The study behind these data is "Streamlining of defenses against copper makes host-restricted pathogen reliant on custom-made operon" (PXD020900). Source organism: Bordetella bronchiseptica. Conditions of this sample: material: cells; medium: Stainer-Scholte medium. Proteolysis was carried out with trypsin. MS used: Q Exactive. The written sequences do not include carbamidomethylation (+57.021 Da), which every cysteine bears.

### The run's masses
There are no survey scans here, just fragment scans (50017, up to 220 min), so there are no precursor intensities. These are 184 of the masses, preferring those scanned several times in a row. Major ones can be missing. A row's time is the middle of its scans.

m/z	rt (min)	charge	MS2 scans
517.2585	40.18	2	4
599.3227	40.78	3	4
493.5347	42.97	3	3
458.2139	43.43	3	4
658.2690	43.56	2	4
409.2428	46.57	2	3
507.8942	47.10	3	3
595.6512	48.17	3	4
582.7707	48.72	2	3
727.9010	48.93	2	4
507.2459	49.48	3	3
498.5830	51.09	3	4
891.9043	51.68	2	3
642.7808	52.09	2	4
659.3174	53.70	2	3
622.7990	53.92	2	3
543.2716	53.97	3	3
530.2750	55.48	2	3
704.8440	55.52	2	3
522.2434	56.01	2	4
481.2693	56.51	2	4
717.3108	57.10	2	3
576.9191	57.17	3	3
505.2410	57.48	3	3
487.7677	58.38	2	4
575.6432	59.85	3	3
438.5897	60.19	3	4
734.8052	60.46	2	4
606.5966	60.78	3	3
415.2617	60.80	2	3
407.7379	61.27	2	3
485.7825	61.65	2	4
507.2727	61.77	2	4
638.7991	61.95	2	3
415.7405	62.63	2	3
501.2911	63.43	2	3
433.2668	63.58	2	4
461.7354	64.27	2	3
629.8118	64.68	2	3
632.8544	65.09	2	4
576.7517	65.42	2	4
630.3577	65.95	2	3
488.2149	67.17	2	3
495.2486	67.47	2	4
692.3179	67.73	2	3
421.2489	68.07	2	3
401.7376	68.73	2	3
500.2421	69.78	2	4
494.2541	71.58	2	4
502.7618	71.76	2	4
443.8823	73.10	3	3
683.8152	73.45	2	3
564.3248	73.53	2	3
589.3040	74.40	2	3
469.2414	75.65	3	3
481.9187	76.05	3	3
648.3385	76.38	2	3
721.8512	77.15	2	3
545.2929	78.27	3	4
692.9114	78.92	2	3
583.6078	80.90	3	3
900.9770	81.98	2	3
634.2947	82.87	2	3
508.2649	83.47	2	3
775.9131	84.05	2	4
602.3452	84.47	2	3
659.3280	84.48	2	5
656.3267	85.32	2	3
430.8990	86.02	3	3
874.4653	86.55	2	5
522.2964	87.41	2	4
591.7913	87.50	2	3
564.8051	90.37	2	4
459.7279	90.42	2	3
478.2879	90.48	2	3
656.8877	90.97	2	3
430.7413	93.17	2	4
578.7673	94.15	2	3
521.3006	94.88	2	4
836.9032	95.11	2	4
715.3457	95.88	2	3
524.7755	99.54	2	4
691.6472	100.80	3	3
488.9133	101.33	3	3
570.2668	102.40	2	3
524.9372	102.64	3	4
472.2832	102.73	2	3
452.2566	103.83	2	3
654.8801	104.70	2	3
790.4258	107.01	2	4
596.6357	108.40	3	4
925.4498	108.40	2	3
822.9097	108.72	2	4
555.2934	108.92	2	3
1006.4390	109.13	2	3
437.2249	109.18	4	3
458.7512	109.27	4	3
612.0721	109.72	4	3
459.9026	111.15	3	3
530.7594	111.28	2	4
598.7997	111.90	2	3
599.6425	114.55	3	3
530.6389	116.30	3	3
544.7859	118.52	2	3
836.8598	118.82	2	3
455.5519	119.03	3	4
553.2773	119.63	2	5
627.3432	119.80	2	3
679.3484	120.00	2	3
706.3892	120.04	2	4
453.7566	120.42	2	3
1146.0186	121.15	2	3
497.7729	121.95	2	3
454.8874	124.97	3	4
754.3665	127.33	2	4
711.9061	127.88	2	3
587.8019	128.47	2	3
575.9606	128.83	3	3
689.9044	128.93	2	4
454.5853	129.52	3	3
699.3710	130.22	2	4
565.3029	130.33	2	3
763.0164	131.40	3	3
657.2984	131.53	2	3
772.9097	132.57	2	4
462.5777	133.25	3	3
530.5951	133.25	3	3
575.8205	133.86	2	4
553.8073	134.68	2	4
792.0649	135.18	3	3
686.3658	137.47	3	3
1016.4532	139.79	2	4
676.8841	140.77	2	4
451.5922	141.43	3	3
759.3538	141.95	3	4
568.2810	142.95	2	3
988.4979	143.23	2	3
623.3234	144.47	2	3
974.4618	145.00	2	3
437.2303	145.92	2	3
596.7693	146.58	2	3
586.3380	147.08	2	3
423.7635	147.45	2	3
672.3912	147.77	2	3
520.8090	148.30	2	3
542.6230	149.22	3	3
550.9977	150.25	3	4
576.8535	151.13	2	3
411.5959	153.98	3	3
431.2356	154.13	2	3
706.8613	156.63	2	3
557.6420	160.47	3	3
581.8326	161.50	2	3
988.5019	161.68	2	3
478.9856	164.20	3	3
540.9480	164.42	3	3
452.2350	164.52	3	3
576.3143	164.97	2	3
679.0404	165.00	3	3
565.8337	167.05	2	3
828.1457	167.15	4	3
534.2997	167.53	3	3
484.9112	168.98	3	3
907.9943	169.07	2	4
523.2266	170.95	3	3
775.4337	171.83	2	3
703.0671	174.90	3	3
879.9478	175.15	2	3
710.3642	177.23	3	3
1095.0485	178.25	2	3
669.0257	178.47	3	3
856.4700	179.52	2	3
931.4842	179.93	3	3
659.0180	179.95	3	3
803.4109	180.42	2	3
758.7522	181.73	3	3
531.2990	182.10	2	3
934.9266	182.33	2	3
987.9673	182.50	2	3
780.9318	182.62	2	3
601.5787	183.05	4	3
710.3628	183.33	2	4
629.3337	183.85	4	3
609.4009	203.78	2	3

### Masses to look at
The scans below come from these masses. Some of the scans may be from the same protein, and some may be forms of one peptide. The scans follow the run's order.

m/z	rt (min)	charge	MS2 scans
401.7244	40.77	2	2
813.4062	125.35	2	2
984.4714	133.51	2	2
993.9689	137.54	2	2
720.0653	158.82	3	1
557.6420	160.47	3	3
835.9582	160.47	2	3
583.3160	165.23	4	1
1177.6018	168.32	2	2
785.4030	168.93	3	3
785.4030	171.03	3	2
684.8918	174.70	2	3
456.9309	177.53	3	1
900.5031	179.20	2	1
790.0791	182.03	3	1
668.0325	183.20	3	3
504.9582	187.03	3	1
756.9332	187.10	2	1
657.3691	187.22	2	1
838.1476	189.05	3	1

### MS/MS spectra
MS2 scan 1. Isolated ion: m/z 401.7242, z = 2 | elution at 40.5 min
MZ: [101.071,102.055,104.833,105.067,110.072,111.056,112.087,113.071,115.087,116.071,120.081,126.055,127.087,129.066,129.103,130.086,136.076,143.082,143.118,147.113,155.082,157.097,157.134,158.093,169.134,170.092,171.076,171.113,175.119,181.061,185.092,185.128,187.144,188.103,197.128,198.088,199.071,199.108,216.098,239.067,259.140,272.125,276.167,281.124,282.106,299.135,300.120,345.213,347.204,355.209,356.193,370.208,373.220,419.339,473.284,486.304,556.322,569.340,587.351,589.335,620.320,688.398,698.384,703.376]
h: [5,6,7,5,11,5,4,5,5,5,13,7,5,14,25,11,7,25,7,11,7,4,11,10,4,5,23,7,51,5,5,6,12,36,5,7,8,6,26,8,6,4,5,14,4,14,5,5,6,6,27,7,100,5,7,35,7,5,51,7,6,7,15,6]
Matched peaks:
ion	m/z
immonium R-NH3	112.09
y1-NH3	158.09
internal PT-CO	171.11
y1	175.12
a2	188.10
b2-H2O	198.09
b2-NH3	199.07
internal PT	199.11
b2	216.10
y2-NH3	259.14
y2	276.17
b3-H2O	299.14
b3-NH3	300.12
y3-H2O	355.21
y3-NH3	356.19
y3	373.22
y4	486.30
y5-H2O	569.34
y5	587.35
y6	688.40
Proposed peptides:
#1 NTTIPTR 99%

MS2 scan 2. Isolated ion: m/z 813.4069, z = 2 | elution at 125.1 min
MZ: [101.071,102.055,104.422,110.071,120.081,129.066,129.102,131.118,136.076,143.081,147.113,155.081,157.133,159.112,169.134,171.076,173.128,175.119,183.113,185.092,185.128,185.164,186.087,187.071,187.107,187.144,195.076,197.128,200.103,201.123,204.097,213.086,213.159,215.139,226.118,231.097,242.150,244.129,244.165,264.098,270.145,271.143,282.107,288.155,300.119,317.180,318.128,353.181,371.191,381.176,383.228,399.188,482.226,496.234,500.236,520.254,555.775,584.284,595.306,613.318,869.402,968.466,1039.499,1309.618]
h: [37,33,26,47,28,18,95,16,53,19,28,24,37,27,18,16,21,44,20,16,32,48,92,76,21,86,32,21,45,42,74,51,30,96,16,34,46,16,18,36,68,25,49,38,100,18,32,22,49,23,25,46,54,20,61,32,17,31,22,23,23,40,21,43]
Matched peaks:
ion	m/z
immonium Q	101.07
immonium E	102.06
y2-H2O	186.09
y2-NH3	187.07
y2	204.10
b2-H2O	226.12
b2	244.13
y3	317.18
y4-NH3	371.19
b10++	520.25
b11++	555.78
b12++	584.28
b8	869.40
b9	968.47
b10	1039.50
b14	1309.62
Proposed peptides:
#1 KDVNPDEAVAAGAAIQG 99%

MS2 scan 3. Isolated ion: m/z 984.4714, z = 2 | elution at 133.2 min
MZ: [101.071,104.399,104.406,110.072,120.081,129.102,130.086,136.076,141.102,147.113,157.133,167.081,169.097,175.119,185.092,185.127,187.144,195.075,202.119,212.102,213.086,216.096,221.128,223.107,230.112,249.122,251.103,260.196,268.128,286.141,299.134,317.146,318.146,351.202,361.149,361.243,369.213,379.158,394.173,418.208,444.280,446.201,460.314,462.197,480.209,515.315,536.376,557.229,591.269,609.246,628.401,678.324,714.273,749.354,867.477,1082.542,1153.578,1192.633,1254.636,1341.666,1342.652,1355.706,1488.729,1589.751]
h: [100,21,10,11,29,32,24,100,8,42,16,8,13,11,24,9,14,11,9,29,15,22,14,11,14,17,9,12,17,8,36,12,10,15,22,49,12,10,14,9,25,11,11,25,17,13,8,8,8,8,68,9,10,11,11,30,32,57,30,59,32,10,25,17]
Matched peaks:
ion	m/z
immonium Q	101.07
immonium F	120.08
y1-H2O	129.10
y1-NH3	130.09
immonium Y	136.08
internal PA-CO	141.10
y1	147.11
internal PA	169.10
internal QT-CO	202.12
internal QT-H2O	212.10
internal SQ	216.10
internal TF-CO	221.13
a2	223.11
internal QT	230.11
internal TF	249.12
b2	251.10
y2	260.20
internal SQT-H2O	299.13
internal SQT	317.15
b3-H2O	361.15
y3	361.24
internal PAVT	369.21
b3	379.16
y4	460.31
b4-H2O	462.20
b4	480.21
y6	628.40
y10	1082.54
y11	1153.58
y12	1254.64
y13	1341.67
y14	1488.73
y15	1589.75
Proposed peptides:
#1 YSQTFSTAD[-18.0106]DNQPAVTIK 45%
#2 YSQTFSTADD[-18.0106]NQPAVTIK 45%
The peaks do not settle the modification site.

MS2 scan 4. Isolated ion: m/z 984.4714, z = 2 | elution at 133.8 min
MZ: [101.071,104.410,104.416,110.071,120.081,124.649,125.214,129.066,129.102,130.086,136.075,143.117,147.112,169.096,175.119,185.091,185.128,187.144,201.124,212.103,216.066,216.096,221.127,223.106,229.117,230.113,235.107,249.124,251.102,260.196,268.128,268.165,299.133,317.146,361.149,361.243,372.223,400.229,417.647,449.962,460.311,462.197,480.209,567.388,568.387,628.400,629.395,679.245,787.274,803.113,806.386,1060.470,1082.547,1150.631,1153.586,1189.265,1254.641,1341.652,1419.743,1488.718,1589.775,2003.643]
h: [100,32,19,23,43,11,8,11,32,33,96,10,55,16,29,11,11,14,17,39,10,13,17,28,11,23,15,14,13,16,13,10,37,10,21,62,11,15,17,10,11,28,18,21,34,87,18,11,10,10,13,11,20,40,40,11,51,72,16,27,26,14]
Matched peaks:
ion	m/z
immonium Q	101.07
immonium F	120.08
y1-H2O	129.10
y1-NH3	130.09
immonium Y	136.08
y1	147.11
internal PA	169.10
internal VT	201.12
internal QT-H2O	212.10
internal SQ	216.10
internal TF-CO	221.13
a2	223.11
internal QT	230.11
internal FS	235.11
internal TF	249.12
b2	251.10
y2	260.20
internal PAV	268.17
internal SQT-H2O	299.13
internal SQT	317.15
b3-H2O	361.15
y3	361.24
y4	460.31
b4-H2O	462.20
b4	480.21
y6	628.40
y10	1082.55
y11	1153.59
y12	1254.64
y13	1341.65
y14	1488.72
y15	1589.78
Proposed peptides:
#1 YSQTFSTAD[-18.0106]DNQPAVTIK 45%
#2 YSQTFSTADD[-18.0106]NQPAVTIK 45%
The peaks do not settle the modification site.

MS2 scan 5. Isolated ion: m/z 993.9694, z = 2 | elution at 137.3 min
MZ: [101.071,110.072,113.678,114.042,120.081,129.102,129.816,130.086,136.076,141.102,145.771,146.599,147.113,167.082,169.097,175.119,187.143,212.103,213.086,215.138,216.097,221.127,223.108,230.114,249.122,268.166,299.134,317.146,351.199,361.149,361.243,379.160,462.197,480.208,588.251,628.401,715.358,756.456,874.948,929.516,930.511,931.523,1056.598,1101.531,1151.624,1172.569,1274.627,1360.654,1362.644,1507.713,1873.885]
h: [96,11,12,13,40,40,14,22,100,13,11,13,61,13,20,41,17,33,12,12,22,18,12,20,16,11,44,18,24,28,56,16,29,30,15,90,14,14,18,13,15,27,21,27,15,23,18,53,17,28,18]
Matched peaks:
ion	m/z
immonium Q	101.07
immonium F	120.08
y1-H2O	129.10
y1-NH3	130.09
immonium Y	136.08
internal PA-CO	141.10
y1	147.11
internal PA	169.10
internal TI-CO	187.14
internal QT-H2O	212.10
internal TI	215.14
internal SQ	216.10
internal TF-CO	221.13
a2	223.11
internal QT	230.11
internal TF	249.12
internal PAV	268.17
internal SQT-H2O	299.13
internal SQT	317.15
b3-H2O	361.15
y3	361.24
b3	379.16
b4-H2O	462.20
b4	480.21
y6	628.40
y7	756.46
y10	1101.53
y11	1172.57
y13	1360.65
y14	1507.71
Proposed peptides:
#1 YSQTFSTADDN[+0.9840]QPAVTIK 95%

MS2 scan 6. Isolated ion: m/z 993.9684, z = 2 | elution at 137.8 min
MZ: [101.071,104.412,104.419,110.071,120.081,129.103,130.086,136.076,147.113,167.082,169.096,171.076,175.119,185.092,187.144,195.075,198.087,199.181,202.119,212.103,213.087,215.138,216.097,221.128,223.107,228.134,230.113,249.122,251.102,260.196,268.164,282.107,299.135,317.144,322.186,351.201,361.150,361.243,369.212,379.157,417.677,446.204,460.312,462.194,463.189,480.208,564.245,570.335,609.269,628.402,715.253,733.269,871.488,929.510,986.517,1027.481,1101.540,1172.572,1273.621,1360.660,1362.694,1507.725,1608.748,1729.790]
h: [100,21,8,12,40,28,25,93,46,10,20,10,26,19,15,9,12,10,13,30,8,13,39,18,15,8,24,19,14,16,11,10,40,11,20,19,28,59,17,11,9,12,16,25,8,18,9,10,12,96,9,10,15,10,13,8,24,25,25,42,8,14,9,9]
The same precursor as scan 5. Recurring here: scan 5's b4, y1, y3, y6, y10, y11, y13 and y14.
Matched peaks:
ion	m/z
immonium Q	101.07
immonium F	120.08
y1-H2O	129.10
y1-NH3	130.09
immonium Y	136.08
y1	147.11
internal PA	169.10
internal TI-CO	187.14
internal SQ-H2O	198.09
internal QT-CO	202.12
internal QT-H2O	212.10
internal TI	215.14
internal SQ	216.10
internal TF-CO	221.13
a2	223.11
internal QT	230.11
internal TF	249.12
b2	251.10
y2	260.20
internal PAV	268.16
internal SQT-H2O	299.14
internal SQT	317.14
b3-H2O	361.15
y3	361.24
internal PAVT	369.21
b3	379.16
y4	460.31
b4-H2O	462.19
b4	480.21
b5-H2O	609.27
y6	628.40
y8	871.49
y9	986.52
y10	1101.54
y11	1172.57
y12	1273.62
y13	1360.66
y14	1507.73
Proposed peptides:
#1 YSQTFSTADDN[+0.9840]QPAVTIK 60%
#2 YSQTFSTADDNQ[+0.9840]PAVTIK 40%
The peaks do not settle the modification site.

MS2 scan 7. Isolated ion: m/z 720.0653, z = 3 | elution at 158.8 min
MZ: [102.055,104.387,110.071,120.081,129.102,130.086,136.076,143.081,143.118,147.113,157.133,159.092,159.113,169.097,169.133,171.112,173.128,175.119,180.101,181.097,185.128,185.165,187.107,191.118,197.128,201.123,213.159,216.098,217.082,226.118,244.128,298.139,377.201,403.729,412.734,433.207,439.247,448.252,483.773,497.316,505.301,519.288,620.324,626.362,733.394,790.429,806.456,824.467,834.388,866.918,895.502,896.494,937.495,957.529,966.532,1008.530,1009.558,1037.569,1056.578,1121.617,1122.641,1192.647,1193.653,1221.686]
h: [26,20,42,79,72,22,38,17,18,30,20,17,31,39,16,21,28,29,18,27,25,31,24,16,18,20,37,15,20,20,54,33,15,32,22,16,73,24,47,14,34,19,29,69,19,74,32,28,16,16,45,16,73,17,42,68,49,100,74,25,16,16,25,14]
Matched peaks:
ion	m/z
immonium E	102.06
immonium F	120.08
y1-H2O	129.10
y1-NH3	130.09
internal AA	143.08
internal GL-CO	143.12
y1	147.11
internal AL-CO	157.13
internal GL	171.11
y3-H2O++	180.10
internal AL	185.13
internal DK	244.13
y3	377.20
b7-H2O++	403.73
b7++	412.73
internal FGLD	433.21
b8-H2O++	439.25
b8++	448.25
b9++	483.77
b4	497.32
y4	505.30
b10++	519.29
y5	620.32
b5	626.36
y6	733.39
y7	790.43
b7-H2O	806.46
b7	824.47
b8	895.50
y8	937.50
b9	966.53
y9	1008.53
b10	1037.57
y10	1121.62
y11	1192.65
b12	1221.69
Proposed peptides:
#1 RIINEPTAAALAFGLDKTEK 99%

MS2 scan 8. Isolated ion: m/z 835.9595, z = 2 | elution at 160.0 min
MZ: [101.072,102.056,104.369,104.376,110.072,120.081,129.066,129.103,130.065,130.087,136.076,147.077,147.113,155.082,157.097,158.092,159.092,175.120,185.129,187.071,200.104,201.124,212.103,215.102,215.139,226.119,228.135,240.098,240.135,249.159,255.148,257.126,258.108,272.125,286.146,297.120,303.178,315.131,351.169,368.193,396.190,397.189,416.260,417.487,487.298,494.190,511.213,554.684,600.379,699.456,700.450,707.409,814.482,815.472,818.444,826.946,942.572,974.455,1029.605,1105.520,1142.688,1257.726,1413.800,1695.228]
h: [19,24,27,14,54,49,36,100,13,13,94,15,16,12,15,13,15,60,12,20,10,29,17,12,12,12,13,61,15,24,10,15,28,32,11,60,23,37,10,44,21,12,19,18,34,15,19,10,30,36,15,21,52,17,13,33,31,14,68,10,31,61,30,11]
Matched peaks:
ion	m/z
immonium Q	101.07
a1	102.06
internal GV-CO	129.10
internal GV	157.10
y1-NH3	158.09
y1	175.12
internal LA	185.13
internal LS	201.12
internal VD	215.10
b2-H2O	240.10
b2	258.11
internal GVD	272.13
y2-NH3	286.15
b3-H2O	297.12
y2	303.18
b3	315.13
b4-H2O	396.19
y3	416.26
y4	487.30
b5-H2O	511.21
y5	600.38
y6	699.46
y13++	707.41
y7	814.48
precursor-H2O++	826.95
y8	942.57
y9	1029.61
y10	1142.69
y11	1257.73
y13	1413.80
Proposed peptides:
#1 EQGVDLSKDVLALQR 99%

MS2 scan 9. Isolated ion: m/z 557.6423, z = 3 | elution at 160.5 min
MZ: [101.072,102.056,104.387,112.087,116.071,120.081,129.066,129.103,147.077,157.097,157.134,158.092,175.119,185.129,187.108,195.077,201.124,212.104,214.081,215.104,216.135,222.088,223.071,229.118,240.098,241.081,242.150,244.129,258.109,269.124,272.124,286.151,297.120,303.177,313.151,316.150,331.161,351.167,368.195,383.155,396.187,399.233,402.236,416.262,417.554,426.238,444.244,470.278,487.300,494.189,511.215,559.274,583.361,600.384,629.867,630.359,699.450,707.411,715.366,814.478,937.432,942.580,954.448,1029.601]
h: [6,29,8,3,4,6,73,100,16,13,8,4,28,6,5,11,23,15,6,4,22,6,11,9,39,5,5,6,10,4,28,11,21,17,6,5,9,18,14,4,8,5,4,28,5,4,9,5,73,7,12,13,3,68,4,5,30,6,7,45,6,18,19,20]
Same neutral mass as scan 8, at another charge. The peaks in common include that scan's y3, y4, y5, y6, y7, y8, y9 and y13++.
Matched peaks:
ion	m/z
immonium Q	101.07
a1	102.06
immonium R-NH3	112.09
internal GV-CO	129.10
internal GV	157.10
internal LA-CO	157.13
y1-NH3	158.09
y1	175.12
internal LA	185.13
internal VD-CO	187.11
internal LS	201.12
internal VD	215.10
internal SK	216.14
internal DL	229.12
b2-H2O	240.10
b2-NH3	241.08
internal LQ	242.15
internal KD	244.13
b2	258.11
internal GVD	272.12
y2-NH3	286.15
b3-H2O	297.12
y2	303.18
internal SKD-H2O	313.15
internal DLS	316.15
internal SKD	331.16
b4-H2O	396.19
y3-NH3	399.23
y3	416.26
internal DLSK	444.24
y4-NH3	470.28
y4	487.30
b5-H2O	511.22
y5-NH3	583.36
y5	600.38
y6	699.45
y13++	707.41
y7	814.48
y8	942.58
b9-H2O	954.45
y9	1029.60
Proposed peptides:
#1 EQGVDLSKDVLALQR 99%

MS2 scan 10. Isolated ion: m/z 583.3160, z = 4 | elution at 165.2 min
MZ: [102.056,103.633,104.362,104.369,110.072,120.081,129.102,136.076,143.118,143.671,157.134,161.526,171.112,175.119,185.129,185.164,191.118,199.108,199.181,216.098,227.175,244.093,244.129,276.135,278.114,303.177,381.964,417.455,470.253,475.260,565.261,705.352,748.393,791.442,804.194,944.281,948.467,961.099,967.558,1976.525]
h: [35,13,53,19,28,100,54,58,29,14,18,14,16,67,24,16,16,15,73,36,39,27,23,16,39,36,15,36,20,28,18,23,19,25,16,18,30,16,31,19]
Matched peaks:
ion	m/z
immonium E	102.06
immonium F	120.08
y1	175.12
a2	199.18
b2	227.18
internal TAA	244.13
internal AFG	276.14
b4	470.25
y4	475.26
y6	705.35
y8	948.47
Proposed peptides:
#1 IINEPTAAALAFGLDKTEKGDR 90%

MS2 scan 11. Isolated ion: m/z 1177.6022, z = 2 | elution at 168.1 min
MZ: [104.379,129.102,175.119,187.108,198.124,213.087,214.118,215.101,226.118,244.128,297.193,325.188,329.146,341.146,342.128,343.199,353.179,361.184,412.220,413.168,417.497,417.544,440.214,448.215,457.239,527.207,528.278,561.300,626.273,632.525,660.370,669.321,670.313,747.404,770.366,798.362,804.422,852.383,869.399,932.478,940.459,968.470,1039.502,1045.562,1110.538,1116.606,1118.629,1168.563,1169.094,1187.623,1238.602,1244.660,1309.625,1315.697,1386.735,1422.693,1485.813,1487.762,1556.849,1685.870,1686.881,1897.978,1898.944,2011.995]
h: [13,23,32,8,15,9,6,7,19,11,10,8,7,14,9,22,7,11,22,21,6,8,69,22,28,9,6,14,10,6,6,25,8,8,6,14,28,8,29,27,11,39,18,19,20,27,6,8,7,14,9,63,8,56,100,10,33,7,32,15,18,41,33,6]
Compared with scan 2, the neutral mass is about 728.39 Da heavier. The peaks in common include that scan's b2, b8, b9, b10 and b14. Shifted by that mass: scan 2's y2 to 932.48 (y9 here), y3 to 1045.56 (y10 here).
Matched peaks:
ion	m/z
y1	175.12
internal SV	187.11
internal PD	213.09
internal VN	214.12
internal DV	215.10
b2-H2O	226.12
b2	244.13
b3-H2O	325.19
internal DVN	329.15
internal PDE	342.13
b3	343.20
y3	361.18
internal PDEA	413.17
b4-NH3	440.21
y4	448.22
b4	457.24
y5	561.30
y6	660.37
b6	669.32
y7	747.40
a7	770.37
b7	798.36
y8	804.42
b8-NH3	852.38
b8	869.40
y9	932.48
b9	968.47
b10	1039.50
y10	1045.56
b11	1110.54
y11	1116.61
precursor-NH3++	1169.09
y12	1187.62
b13	1238.60
y13	1244.66
b14	1309.63
y14	1315.70
y15	1386.74
y16	1485.81
y17	1556.85
y18	1685.87
y18 isotope	1686.88
y20	1897.98
y21	2012.00
Proposed peptides:
#1 KDVNPDEAVAAGAAIQGSVLSGER 99%

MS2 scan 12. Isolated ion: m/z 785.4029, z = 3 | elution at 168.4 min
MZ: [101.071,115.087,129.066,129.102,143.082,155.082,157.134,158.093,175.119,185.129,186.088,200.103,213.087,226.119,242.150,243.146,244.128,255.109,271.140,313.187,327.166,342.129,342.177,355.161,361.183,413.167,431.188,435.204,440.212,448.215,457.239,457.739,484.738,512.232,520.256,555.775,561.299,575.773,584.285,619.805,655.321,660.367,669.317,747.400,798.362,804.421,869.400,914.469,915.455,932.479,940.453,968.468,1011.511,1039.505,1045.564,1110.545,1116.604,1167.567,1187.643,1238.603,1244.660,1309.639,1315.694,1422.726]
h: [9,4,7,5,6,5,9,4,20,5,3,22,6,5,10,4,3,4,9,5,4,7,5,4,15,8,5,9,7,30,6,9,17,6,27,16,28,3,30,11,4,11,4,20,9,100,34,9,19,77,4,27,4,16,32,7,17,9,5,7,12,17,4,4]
The same neutral mass as scan 11, in a different charge state and at about the same time. Recurring here: scan 11's y7, y8, y9, y10, y11, y12, y13 and y14.
Matched peaks:
ion	m/z
immonium Q	101.07
internal AA-CO	115.09
internal AG	129.07
internal AA	143.08
internal AI-CO	157.13
y1-NH3	158.09
y1	175.12
internal AI	185.13
internal QG	186.09
internal AAG	200.10
internal PD	213.09
b2-H2O	226.12
internal IQ	242.15
b2	244.13
internal AAGA	271.14
internal AIQ	313.19
internal PDE	342.13
y3	361.18
internal PDEA	413.17
y4-NH3	431.19
b8++	435.20
b4-NH3	440.21
y4	448.22
b4	457.24
y9-H2O++	457.74
b9++	484.74
internal PDEAV	512.23
b10++	520.26
b11++	555.78
y5	561.30
b12-NH3++	575.77
b12++	584.29
b13++	619.81
b14++	655.32
y6	660.37
b6	669.32
y7	747.40
b7	798.36
y8	804.42
b8	869.40
y9-H2O	914.47
y9-NH3	915.46
y9	932.48
b9	968.47
a10	1011.51
b10	1039.51
y10	1045.56
b11	1110.55
y11	1116.60
b12	1167.57
y12	1187.64
b13	1238.60
y13	1244.66
b14	1309.64
y14	1315.69
b15	1422.73
Proposed peptides:
#1 KDVNPDEAVAAGAAIQGSVLSGER 99%

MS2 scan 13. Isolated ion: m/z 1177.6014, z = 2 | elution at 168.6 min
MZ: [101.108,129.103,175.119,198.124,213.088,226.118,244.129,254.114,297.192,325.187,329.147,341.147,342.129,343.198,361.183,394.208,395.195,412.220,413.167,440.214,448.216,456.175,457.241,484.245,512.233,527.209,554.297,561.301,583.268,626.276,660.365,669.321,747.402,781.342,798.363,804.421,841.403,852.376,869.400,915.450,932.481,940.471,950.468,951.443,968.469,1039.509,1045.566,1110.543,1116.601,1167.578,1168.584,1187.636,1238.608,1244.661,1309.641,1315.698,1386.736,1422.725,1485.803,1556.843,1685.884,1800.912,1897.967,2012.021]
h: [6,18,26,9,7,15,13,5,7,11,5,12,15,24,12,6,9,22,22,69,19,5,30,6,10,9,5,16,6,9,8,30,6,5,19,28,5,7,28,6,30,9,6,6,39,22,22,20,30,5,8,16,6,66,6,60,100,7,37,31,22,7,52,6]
Same neutral mass as scan 12, in a different charge state and at about the same time. Shared peaks include that scan's y7, y8, y9, y10, y11, y12, y13 and y14.
Matched peaks:
ion	m/z
a1	101.11
y1	175.12
internal PD	213.09
b2-H2O	226.12
b2	244.13
b3-H2O	325.19
internal DVN	329.15
internal PDE	342.13
b3	343.20
y3	361.18
internal PDEA	413.17
b4-NH3	440.21
y4	448.22
internal NPDE	456.18
b4	457.24
internal PDEAV	512.23
b5	554.30
y5	561.30
y6	660.37
b6	669.32
y7	747.40
b7-NH3	781.34
b7	798.36
y8	804.42
a8	841.40
b8-NH3	852.38
b8	869.40
y9-NH3	915.45
y9	932.48
a9	940.47
b9-H2O	950.47
b9-NH3	951.44
b9	968.47
b10	1039.51
y10	1045.57
b11	1110.54
y11	1116.60
y12	1187.64
b13	1238.61
y13	1244.66
b14	1309.64
y14	1315.70
y15	1386.74
b15	1422.73
y16	1485.80
y17	1556.84
y18	1685.88
y19	1800.91
y20	1897.97
y21	2012.02
Proposed peptides:
#1 KDVNPDEAVAAGAAIQGSVLSGER 99%

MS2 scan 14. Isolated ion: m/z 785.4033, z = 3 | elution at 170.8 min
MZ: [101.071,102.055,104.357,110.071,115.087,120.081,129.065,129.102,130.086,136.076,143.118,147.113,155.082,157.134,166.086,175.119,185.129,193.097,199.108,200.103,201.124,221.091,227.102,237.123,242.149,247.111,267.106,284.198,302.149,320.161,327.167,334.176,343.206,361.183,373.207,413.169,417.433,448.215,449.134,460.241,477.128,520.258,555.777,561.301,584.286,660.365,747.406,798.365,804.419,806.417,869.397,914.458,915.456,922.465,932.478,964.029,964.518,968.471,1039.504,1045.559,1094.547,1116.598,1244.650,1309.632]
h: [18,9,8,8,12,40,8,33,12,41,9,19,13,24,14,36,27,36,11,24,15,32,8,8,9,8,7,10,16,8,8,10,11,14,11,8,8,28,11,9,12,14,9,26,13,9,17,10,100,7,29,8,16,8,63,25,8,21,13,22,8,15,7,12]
The same neutral mass as scan 13, in a different charge state, but 2 min later. Shared peaks include scan 13's y5, y6, y7, y8, y9, y10, y11 and y13.
Matched peaks:
ion	m/z
immonium Q	101.07
immonium E	102.06
internal AG	129.07
internal AI-CO	157.13
y1	175.12
internal AI	185.13
internal AAG	200.10
internal LS	201.12
b2-NH3	227.10
internal IQ	242.15
y3	361.18
internal PDEA	413.17
y4	448.22
b10++	520.26
b11++	555.78
y5	561.30
b12++	584.29
y6	660.37
y7	747.41
b7	798.37
y8	804.42
b8	869.40
y9-H2O	914.46
y9-NH3	915.46
y9	932.48
b9	968.47
b10	1039.50
y10	1045.56
y11	1116.60
y13	1244.65
b14	1309.63
Proposed peptides:
#1 KDVNPDEAVAAGAAIQGSVLSGER 99%

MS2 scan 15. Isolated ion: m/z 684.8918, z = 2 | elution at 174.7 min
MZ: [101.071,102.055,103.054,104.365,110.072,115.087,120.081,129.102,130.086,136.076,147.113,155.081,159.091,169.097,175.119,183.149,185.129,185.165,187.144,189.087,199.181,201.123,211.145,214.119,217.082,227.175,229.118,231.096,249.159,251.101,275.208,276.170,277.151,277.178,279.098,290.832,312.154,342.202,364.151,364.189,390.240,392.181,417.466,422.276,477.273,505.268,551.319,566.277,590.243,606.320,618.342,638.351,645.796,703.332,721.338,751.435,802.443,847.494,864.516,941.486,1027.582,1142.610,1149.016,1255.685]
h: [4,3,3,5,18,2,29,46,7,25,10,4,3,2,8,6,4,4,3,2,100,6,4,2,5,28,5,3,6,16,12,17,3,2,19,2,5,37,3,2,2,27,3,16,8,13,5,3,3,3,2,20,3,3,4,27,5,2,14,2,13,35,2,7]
Matched peaks:
ion	m/z
immonium E	102.06
immonium F	120.08
y1-H2O	129.10
y1-NH3	130.09
immonium Y	136.08
y1	147.11
internal SE-CO	189.09
a2	199.18
internal IS	201.12
internal SE	217.08
b2	227.18
internal ID	229.12
internal DY-CO	251.10
y2	275.21
internal FK	276.17
internal DY	279.10
b3	342.20
internal SEF	364.15
internal YII	390.24
internal IDY	392.18
y3	422.28
a4	477.27
b4	505.27
y4	551.32
y5	638.35
y6	751.44
y7-NH3	847.49
y7	864.52
y8	1027.58
y9	1142.61
y10	1255.69
Proposed peptides:
#1 IIDYIISEFKK 99%

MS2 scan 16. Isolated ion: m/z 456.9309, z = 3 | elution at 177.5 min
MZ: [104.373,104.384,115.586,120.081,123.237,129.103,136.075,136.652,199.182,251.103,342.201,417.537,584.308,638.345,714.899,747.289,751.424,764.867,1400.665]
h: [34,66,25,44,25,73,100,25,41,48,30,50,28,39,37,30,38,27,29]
The same neutral mass as scan 15, in a different charge state, but 3 min later. Recurring here: that scan's b3, y5 and y6.
Matched peaks:
ion	m/z
immonium F	120.08
y1-H2O	129.10
immonium Y	136.08
a2	199.18
b3	342.20
y5	638.35
y6	751.42
Proposed peptides:
#1 IIDYIISEFKK 90%

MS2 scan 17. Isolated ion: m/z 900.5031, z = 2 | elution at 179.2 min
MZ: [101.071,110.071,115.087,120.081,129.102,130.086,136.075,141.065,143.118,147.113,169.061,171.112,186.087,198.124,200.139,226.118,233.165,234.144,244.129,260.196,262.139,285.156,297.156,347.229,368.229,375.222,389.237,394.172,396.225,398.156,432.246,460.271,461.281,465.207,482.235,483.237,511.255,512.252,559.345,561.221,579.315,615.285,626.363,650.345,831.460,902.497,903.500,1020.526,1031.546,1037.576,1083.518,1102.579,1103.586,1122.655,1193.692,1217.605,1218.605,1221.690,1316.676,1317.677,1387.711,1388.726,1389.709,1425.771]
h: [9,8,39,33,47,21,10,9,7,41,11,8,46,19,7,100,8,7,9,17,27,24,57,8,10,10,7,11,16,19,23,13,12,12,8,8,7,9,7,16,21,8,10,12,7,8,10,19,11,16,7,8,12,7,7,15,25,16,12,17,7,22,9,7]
Against scan 7, the neutral mass is about 358.18 Da lighter. The peaks in common include that scan's b5, b10, b12 and y1. Shifted by that mass: scan 7's y5 to 262.14 (y2 here), y6 to 375.22 (y3 here), y7 to 432.25 (y4 here), y8 to 579.32 (y5 here), y9 to 650.35 (y6 here).
Matched peaks:
ion	m/z
immonium F	120.08
y1-H2O	129.10
y1-NH3	130.09
y1	147.11
y2-H2O	244.13
y2	262.14
y3	375.22
y4	432.25
y5	579.32
b5	626.36
y6	650.35
b10	1037.58
a12	1193.69
b12	1221.69
b14	1425.77
Proposed peptides:
#1 RIINEPTAAALAFGLDK 99%

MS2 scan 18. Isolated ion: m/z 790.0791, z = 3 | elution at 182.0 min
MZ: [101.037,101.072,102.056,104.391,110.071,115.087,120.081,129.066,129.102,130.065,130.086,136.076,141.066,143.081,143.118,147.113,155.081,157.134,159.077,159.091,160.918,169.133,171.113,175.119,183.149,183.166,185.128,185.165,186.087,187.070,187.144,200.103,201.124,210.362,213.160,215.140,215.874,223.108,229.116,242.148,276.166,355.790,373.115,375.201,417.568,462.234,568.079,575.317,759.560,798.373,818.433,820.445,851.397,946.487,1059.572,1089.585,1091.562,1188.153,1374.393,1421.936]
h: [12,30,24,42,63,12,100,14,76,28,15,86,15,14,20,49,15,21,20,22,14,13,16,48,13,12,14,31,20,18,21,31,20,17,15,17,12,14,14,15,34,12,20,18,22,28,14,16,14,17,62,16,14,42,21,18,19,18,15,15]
Matched peaks:
ion	m/z
immonium Q	101.07
immonium E	102.06
y1	175.12
y4-NH3++	223.11
y3	375.20
y4	462.23
y5	575.32
b7	798.37
y8	818.43
b8-H2O	851.40
y9	946.49
y10	1059.57
Proposed peptides:
#1 KDVNPDEAVAAGAAIQGSVLSGE[+14.0157]R 40%
#2 none of these 60%

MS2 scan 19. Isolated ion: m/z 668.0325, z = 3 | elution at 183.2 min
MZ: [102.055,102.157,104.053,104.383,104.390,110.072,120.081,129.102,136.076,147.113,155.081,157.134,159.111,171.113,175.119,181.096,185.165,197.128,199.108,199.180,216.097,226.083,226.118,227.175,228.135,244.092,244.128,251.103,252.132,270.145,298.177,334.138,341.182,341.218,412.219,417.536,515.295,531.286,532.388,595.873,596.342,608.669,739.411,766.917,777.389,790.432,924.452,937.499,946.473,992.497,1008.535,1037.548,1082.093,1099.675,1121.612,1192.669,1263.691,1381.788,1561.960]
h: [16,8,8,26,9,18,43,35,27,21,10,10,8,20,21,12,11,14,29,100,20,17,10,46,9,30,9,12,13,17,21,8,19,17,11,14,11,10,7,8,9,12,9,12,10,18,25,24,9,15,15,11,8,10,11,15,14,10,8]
Relative to scan 7, the neutral mass is about 156.10 Da lighter. The peaks in common include that scan's y1, y7, y8, y9, y10 and y11. Moved by the same mass: scan 7's b4 to 341.22 (b3 here).
Matched peaks:
ion	m/z
immonium E	102.06
immonium F	120.08
y1-H2O	129.10
y1	147.11
a2	199.18
internal TAA-H2O	226.12
b2	227.18
internal TAA	244.13
internal PTA-H2O	252.13
internal PTA	270.15
internal PTAA	341.18
b3	341.22
internal PTAAA	412.22
y15++	766.92
y7	790.43
y8	937.50
y9	1008.54
y10	1121.61
y11	1192.67
y12	1263.69
Proposed peptides:
#1 IINEPTAAALAFGLDKTEK 99%

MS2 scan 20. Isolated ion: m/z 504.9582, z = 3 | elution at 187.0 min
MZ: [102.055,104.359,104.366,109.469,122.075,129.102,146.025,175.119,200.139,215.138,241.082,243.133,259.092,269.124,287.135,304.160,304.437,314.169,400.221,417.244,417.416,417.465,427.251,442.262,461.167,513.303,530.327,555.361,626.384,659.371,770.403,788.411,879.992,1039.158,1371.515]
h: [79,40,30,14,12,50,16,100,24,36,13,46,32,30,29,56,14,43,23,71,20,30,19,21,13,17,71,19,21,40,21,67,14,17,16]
Matched peaks:
ion	m/z
immonium E	102.06
y1	175.12
b2	200.14
internal LE-CO	215.14
internal EE-H2O	241.08
internal LE	243.13
internal EE	259.09
y2-NH3	287.14
y2	304.16
internal LEA	314.17
y3-NH3	400.22
y3	417.24
internal LEAL	427.25
b4	442.26
b5	513.30
y4	530.33
b6	626.38
y5	659.37
y6-H2O	770.40
y6	788.41
Proposed peptides:
#1 AKLEALVEELIER 99%

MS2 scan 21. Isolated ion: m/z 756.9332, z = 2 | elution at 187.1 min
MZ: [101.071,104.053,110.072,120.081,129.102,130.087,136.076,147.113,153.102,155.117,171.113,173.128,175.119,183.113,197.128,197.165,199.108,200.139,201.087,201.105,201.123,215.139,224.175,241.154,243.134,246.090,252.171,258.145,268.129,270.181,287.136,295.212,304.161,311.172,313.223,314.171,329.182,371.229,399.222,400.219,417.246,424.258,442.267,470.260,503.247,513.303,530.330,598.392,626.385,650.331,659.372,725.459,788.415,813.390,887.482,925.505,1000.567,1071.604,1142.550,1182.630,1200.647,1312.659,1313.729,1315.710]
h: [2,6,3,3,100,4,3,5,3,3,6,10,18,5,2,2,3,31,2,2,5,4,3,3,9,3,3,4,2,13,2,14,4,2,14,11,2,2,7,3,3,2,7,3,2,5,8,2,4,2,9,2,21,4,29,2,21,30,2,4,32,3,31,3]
Same neutral mass as scan 20, at another charge and at about the same time. The peaks in common include scan 20's b5, b6, y1, y2, y3, y4, y5 and y6.
Matched peaks:
ion	m/z
y1	175.12
b2-NH3	183.11
b2	200.14
internal EA	201.09
internal LE-CO	215.14
internal LE	243.13
y2-NH3	287.14
b3-H2O	295.21
y2	304.16
b3	313.22
internal LEA	314.17
internal KLE	371.23
y3-NH3	400.22
y3	417.25
b4-H2O	424.26
b4	442.27
b5	513.30
y4	530.33
a6	598.39
b6	626.39
y5	659.37
b7	725.46
y6	788.42
y7	887.48
y8	1000.57
y9	1071.60
y10-H2O	1182.63
y10	1200.65
y11	1313.73
Proposed peptides:
#1 AKLEALVEELIER 99%

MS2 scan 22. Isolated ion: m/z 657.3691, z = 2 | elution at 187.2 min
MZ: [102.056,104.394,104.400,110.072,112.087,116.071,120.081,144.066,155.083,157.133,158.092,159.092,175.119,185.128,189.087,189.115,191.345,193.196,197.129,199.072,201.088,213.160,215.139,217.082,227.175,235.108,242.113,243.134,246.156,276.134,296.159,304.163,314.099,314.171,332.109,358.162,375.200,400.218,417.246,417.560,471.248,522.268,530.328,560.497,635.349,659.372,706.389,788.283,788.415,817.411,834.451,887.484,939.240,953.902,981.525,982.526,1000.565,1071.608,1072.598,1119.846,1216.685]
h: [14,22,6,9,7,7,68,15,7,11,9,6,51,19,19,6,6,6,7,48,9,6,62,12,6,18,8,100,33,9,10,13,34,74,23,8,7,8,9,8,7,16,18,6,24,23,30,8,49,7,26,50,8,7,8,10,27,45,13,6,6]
Against scan 21, the neutral mass is about 199.13 Da lighter. Shared peaks include scan 21's y2, y3, y4, y5, y6, y7, y8 and y9. Shifted by that mass: scan 21's b4 to 243.13 (b2 here), b5 to 314.17 (b3 here).
Matched peaks:
ion	m/z
immonium E	102.06
immonium R-NH3	112.09
internal AL-CO	157.13
y1-NH3	158.09
y1	175.12
internal AL	185.13
internal EA	201.09
internal LV	213.16
a2	215.14
internal LI	227.18
b2	243.13
b3-H2O	296.16
y2	304.16
b3	314.17
internal VEE	358.16
y3-NH3	400.22
y3	417.25
internal LVEE	471.25
y4	530.33
y5	659.37
y6	788.42
y7	887.48
y8	1000.57
y9	1071.61
Proposed peptides:
#1 LEALVEELIER 99%
Another precursor seems to contribute: DTDFQALFEAR (2+), giving b2 217.08, y2 246.16, b3 332.11, y3 375.20, y4 522.27, y5 635.35, y6 706.39, y7 834.45

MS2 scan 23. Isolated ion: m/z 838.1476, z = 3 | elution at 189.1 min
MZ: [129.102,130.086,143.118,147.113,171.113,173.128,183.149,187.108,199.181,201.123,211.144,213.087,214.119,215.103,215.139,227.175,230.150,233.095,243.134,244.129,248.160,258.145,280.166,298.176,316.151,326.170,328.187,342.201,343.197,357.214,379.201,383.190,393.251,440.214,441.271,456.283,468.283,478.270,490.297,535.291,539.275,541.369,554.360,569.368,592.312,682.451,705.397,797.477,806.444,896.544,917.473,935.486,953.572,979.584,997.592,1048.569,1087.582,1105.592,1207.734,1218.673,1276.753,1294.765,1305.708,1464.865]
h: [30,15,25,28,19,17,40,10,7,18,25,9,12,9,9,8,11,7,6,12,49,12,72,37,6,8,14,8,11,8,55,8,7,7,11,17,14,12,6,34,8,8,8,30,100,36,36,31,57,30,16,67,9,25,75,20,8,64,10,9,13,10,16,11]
Matched peaks:
ion	m/z
y1-H2O	129.10
y1-NH3	130.09
internal LG-CO	143.12
y1	147.11
internal LG	171.11
internal VT-CO	173.13
internal PL-CO	183.15
internal DV-CO	187.11
internal LL-CO	199.18
internal VT	201.12
internal PL	211.14
internal GGV	214.12
internal DV	215.10
internal TL	215.14
internal LL	227.18
y2-H2O	230.15
internal MT	233.10
internal IE	243.13
b2	244.13
y2	248.16
internal SLG	258.15
internal VTP-H2O	280.17
internal VTP	298.18
internal DVT	316.15
b3-NH3	326.17
internal DVL	328.19
internal LLD	342.20
b3	343.20
y3	379.20
internal DVLL	441.27
b4	456.28
internal PLSLG	468.28
y4	478.27
b9-H2O++	490.30
y5	535.29
a5	541.37
b5	569.37
y6	592.31
b6	682.45
y7	705.40
b7	797.48
y8	806.44
b8	896.54
y9-H2O	917.47
y9	935.49
b9-H2O	979.58
b9	997.59
y10	1048.57
y11-H2O	1087.58
y11	1105.59
b11	1207.73
y12	1218.67
b12-H2O	1276.75
b12	1294.77
y13	1305.71
b14	1464.87
Proposed peptides:
#1 KDVLLLDVTPLSLGIETLGGVMTK 99%

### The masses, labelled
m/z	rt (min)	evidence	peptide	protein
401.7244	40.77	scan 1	NTTIPTR	dnaK
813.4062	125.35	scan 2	KDVNPDEAVAAGAAIQG	dnaK
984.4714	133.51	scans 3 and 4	YSQTFSTAD[-18.0106]DNQPAVTIK (site uncertain)	dnaK
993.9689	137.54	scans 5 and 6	YSQTFSTADDN[+0.9840]QPAVTIK	dnaK
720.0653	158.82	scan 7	RIINEPTAAALAFGLDKTEK	dnaK
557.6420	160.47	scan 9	EQGVDLSKDVLALQR	dnaK
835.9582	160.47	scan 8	EQGVDLSKDVLALQR	dnaK
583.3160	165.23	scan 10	IINEPTAAALAFGLDKTEKGDR	dnaK
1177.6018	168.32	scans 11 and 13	KDVNPDEAVAAGAAIQGSVLSGER	dnaK
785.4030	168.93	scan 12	KDVNPDEAVAAGAAIQGSVLSGER	dnaK
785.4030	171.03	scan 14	KDVNPDEAVAAGAAIQGSVLSGER	dnaK
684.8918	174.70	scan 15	IIDYIISEFKK	dnaK
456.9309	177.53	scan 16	IIDYIISEFKK	dnaK
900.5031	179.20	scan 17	RIINEPTAAALAFGLDK	dnaK
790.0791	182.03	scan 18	KDVNPDEAVAAGAAIQGSVLSGE[+14.0157]R (only a guess)	dnaK, if the peptide is right
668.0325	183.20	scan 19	IINEPTAAALAFGLDKTEK	dnaK
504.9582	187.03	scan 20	AKLEALVEELIER	dnaK
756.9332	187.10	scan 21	AKLEALVEELIER	dnaK
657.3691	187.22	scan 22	LEALVEELIER	dnaK
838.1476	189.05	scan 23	KDVLLLDVTPLSLGIETLGGVMTK	dnaK

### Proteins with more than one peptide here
- Scans 1, 2, 3, 4, 5, 6, 7, 8, 9, 10, 11, 12, 13, 14, 15, 16, 17, 19, 20, 21, 22 and 23: 13 peptides of Chaperone protein DnaK (dnaK, Q7WGI4). These scans cover residues 167-189, 237-262, 304-316, 364-411 and 416-440 of its 641 residues. Scan 18 may belong here too.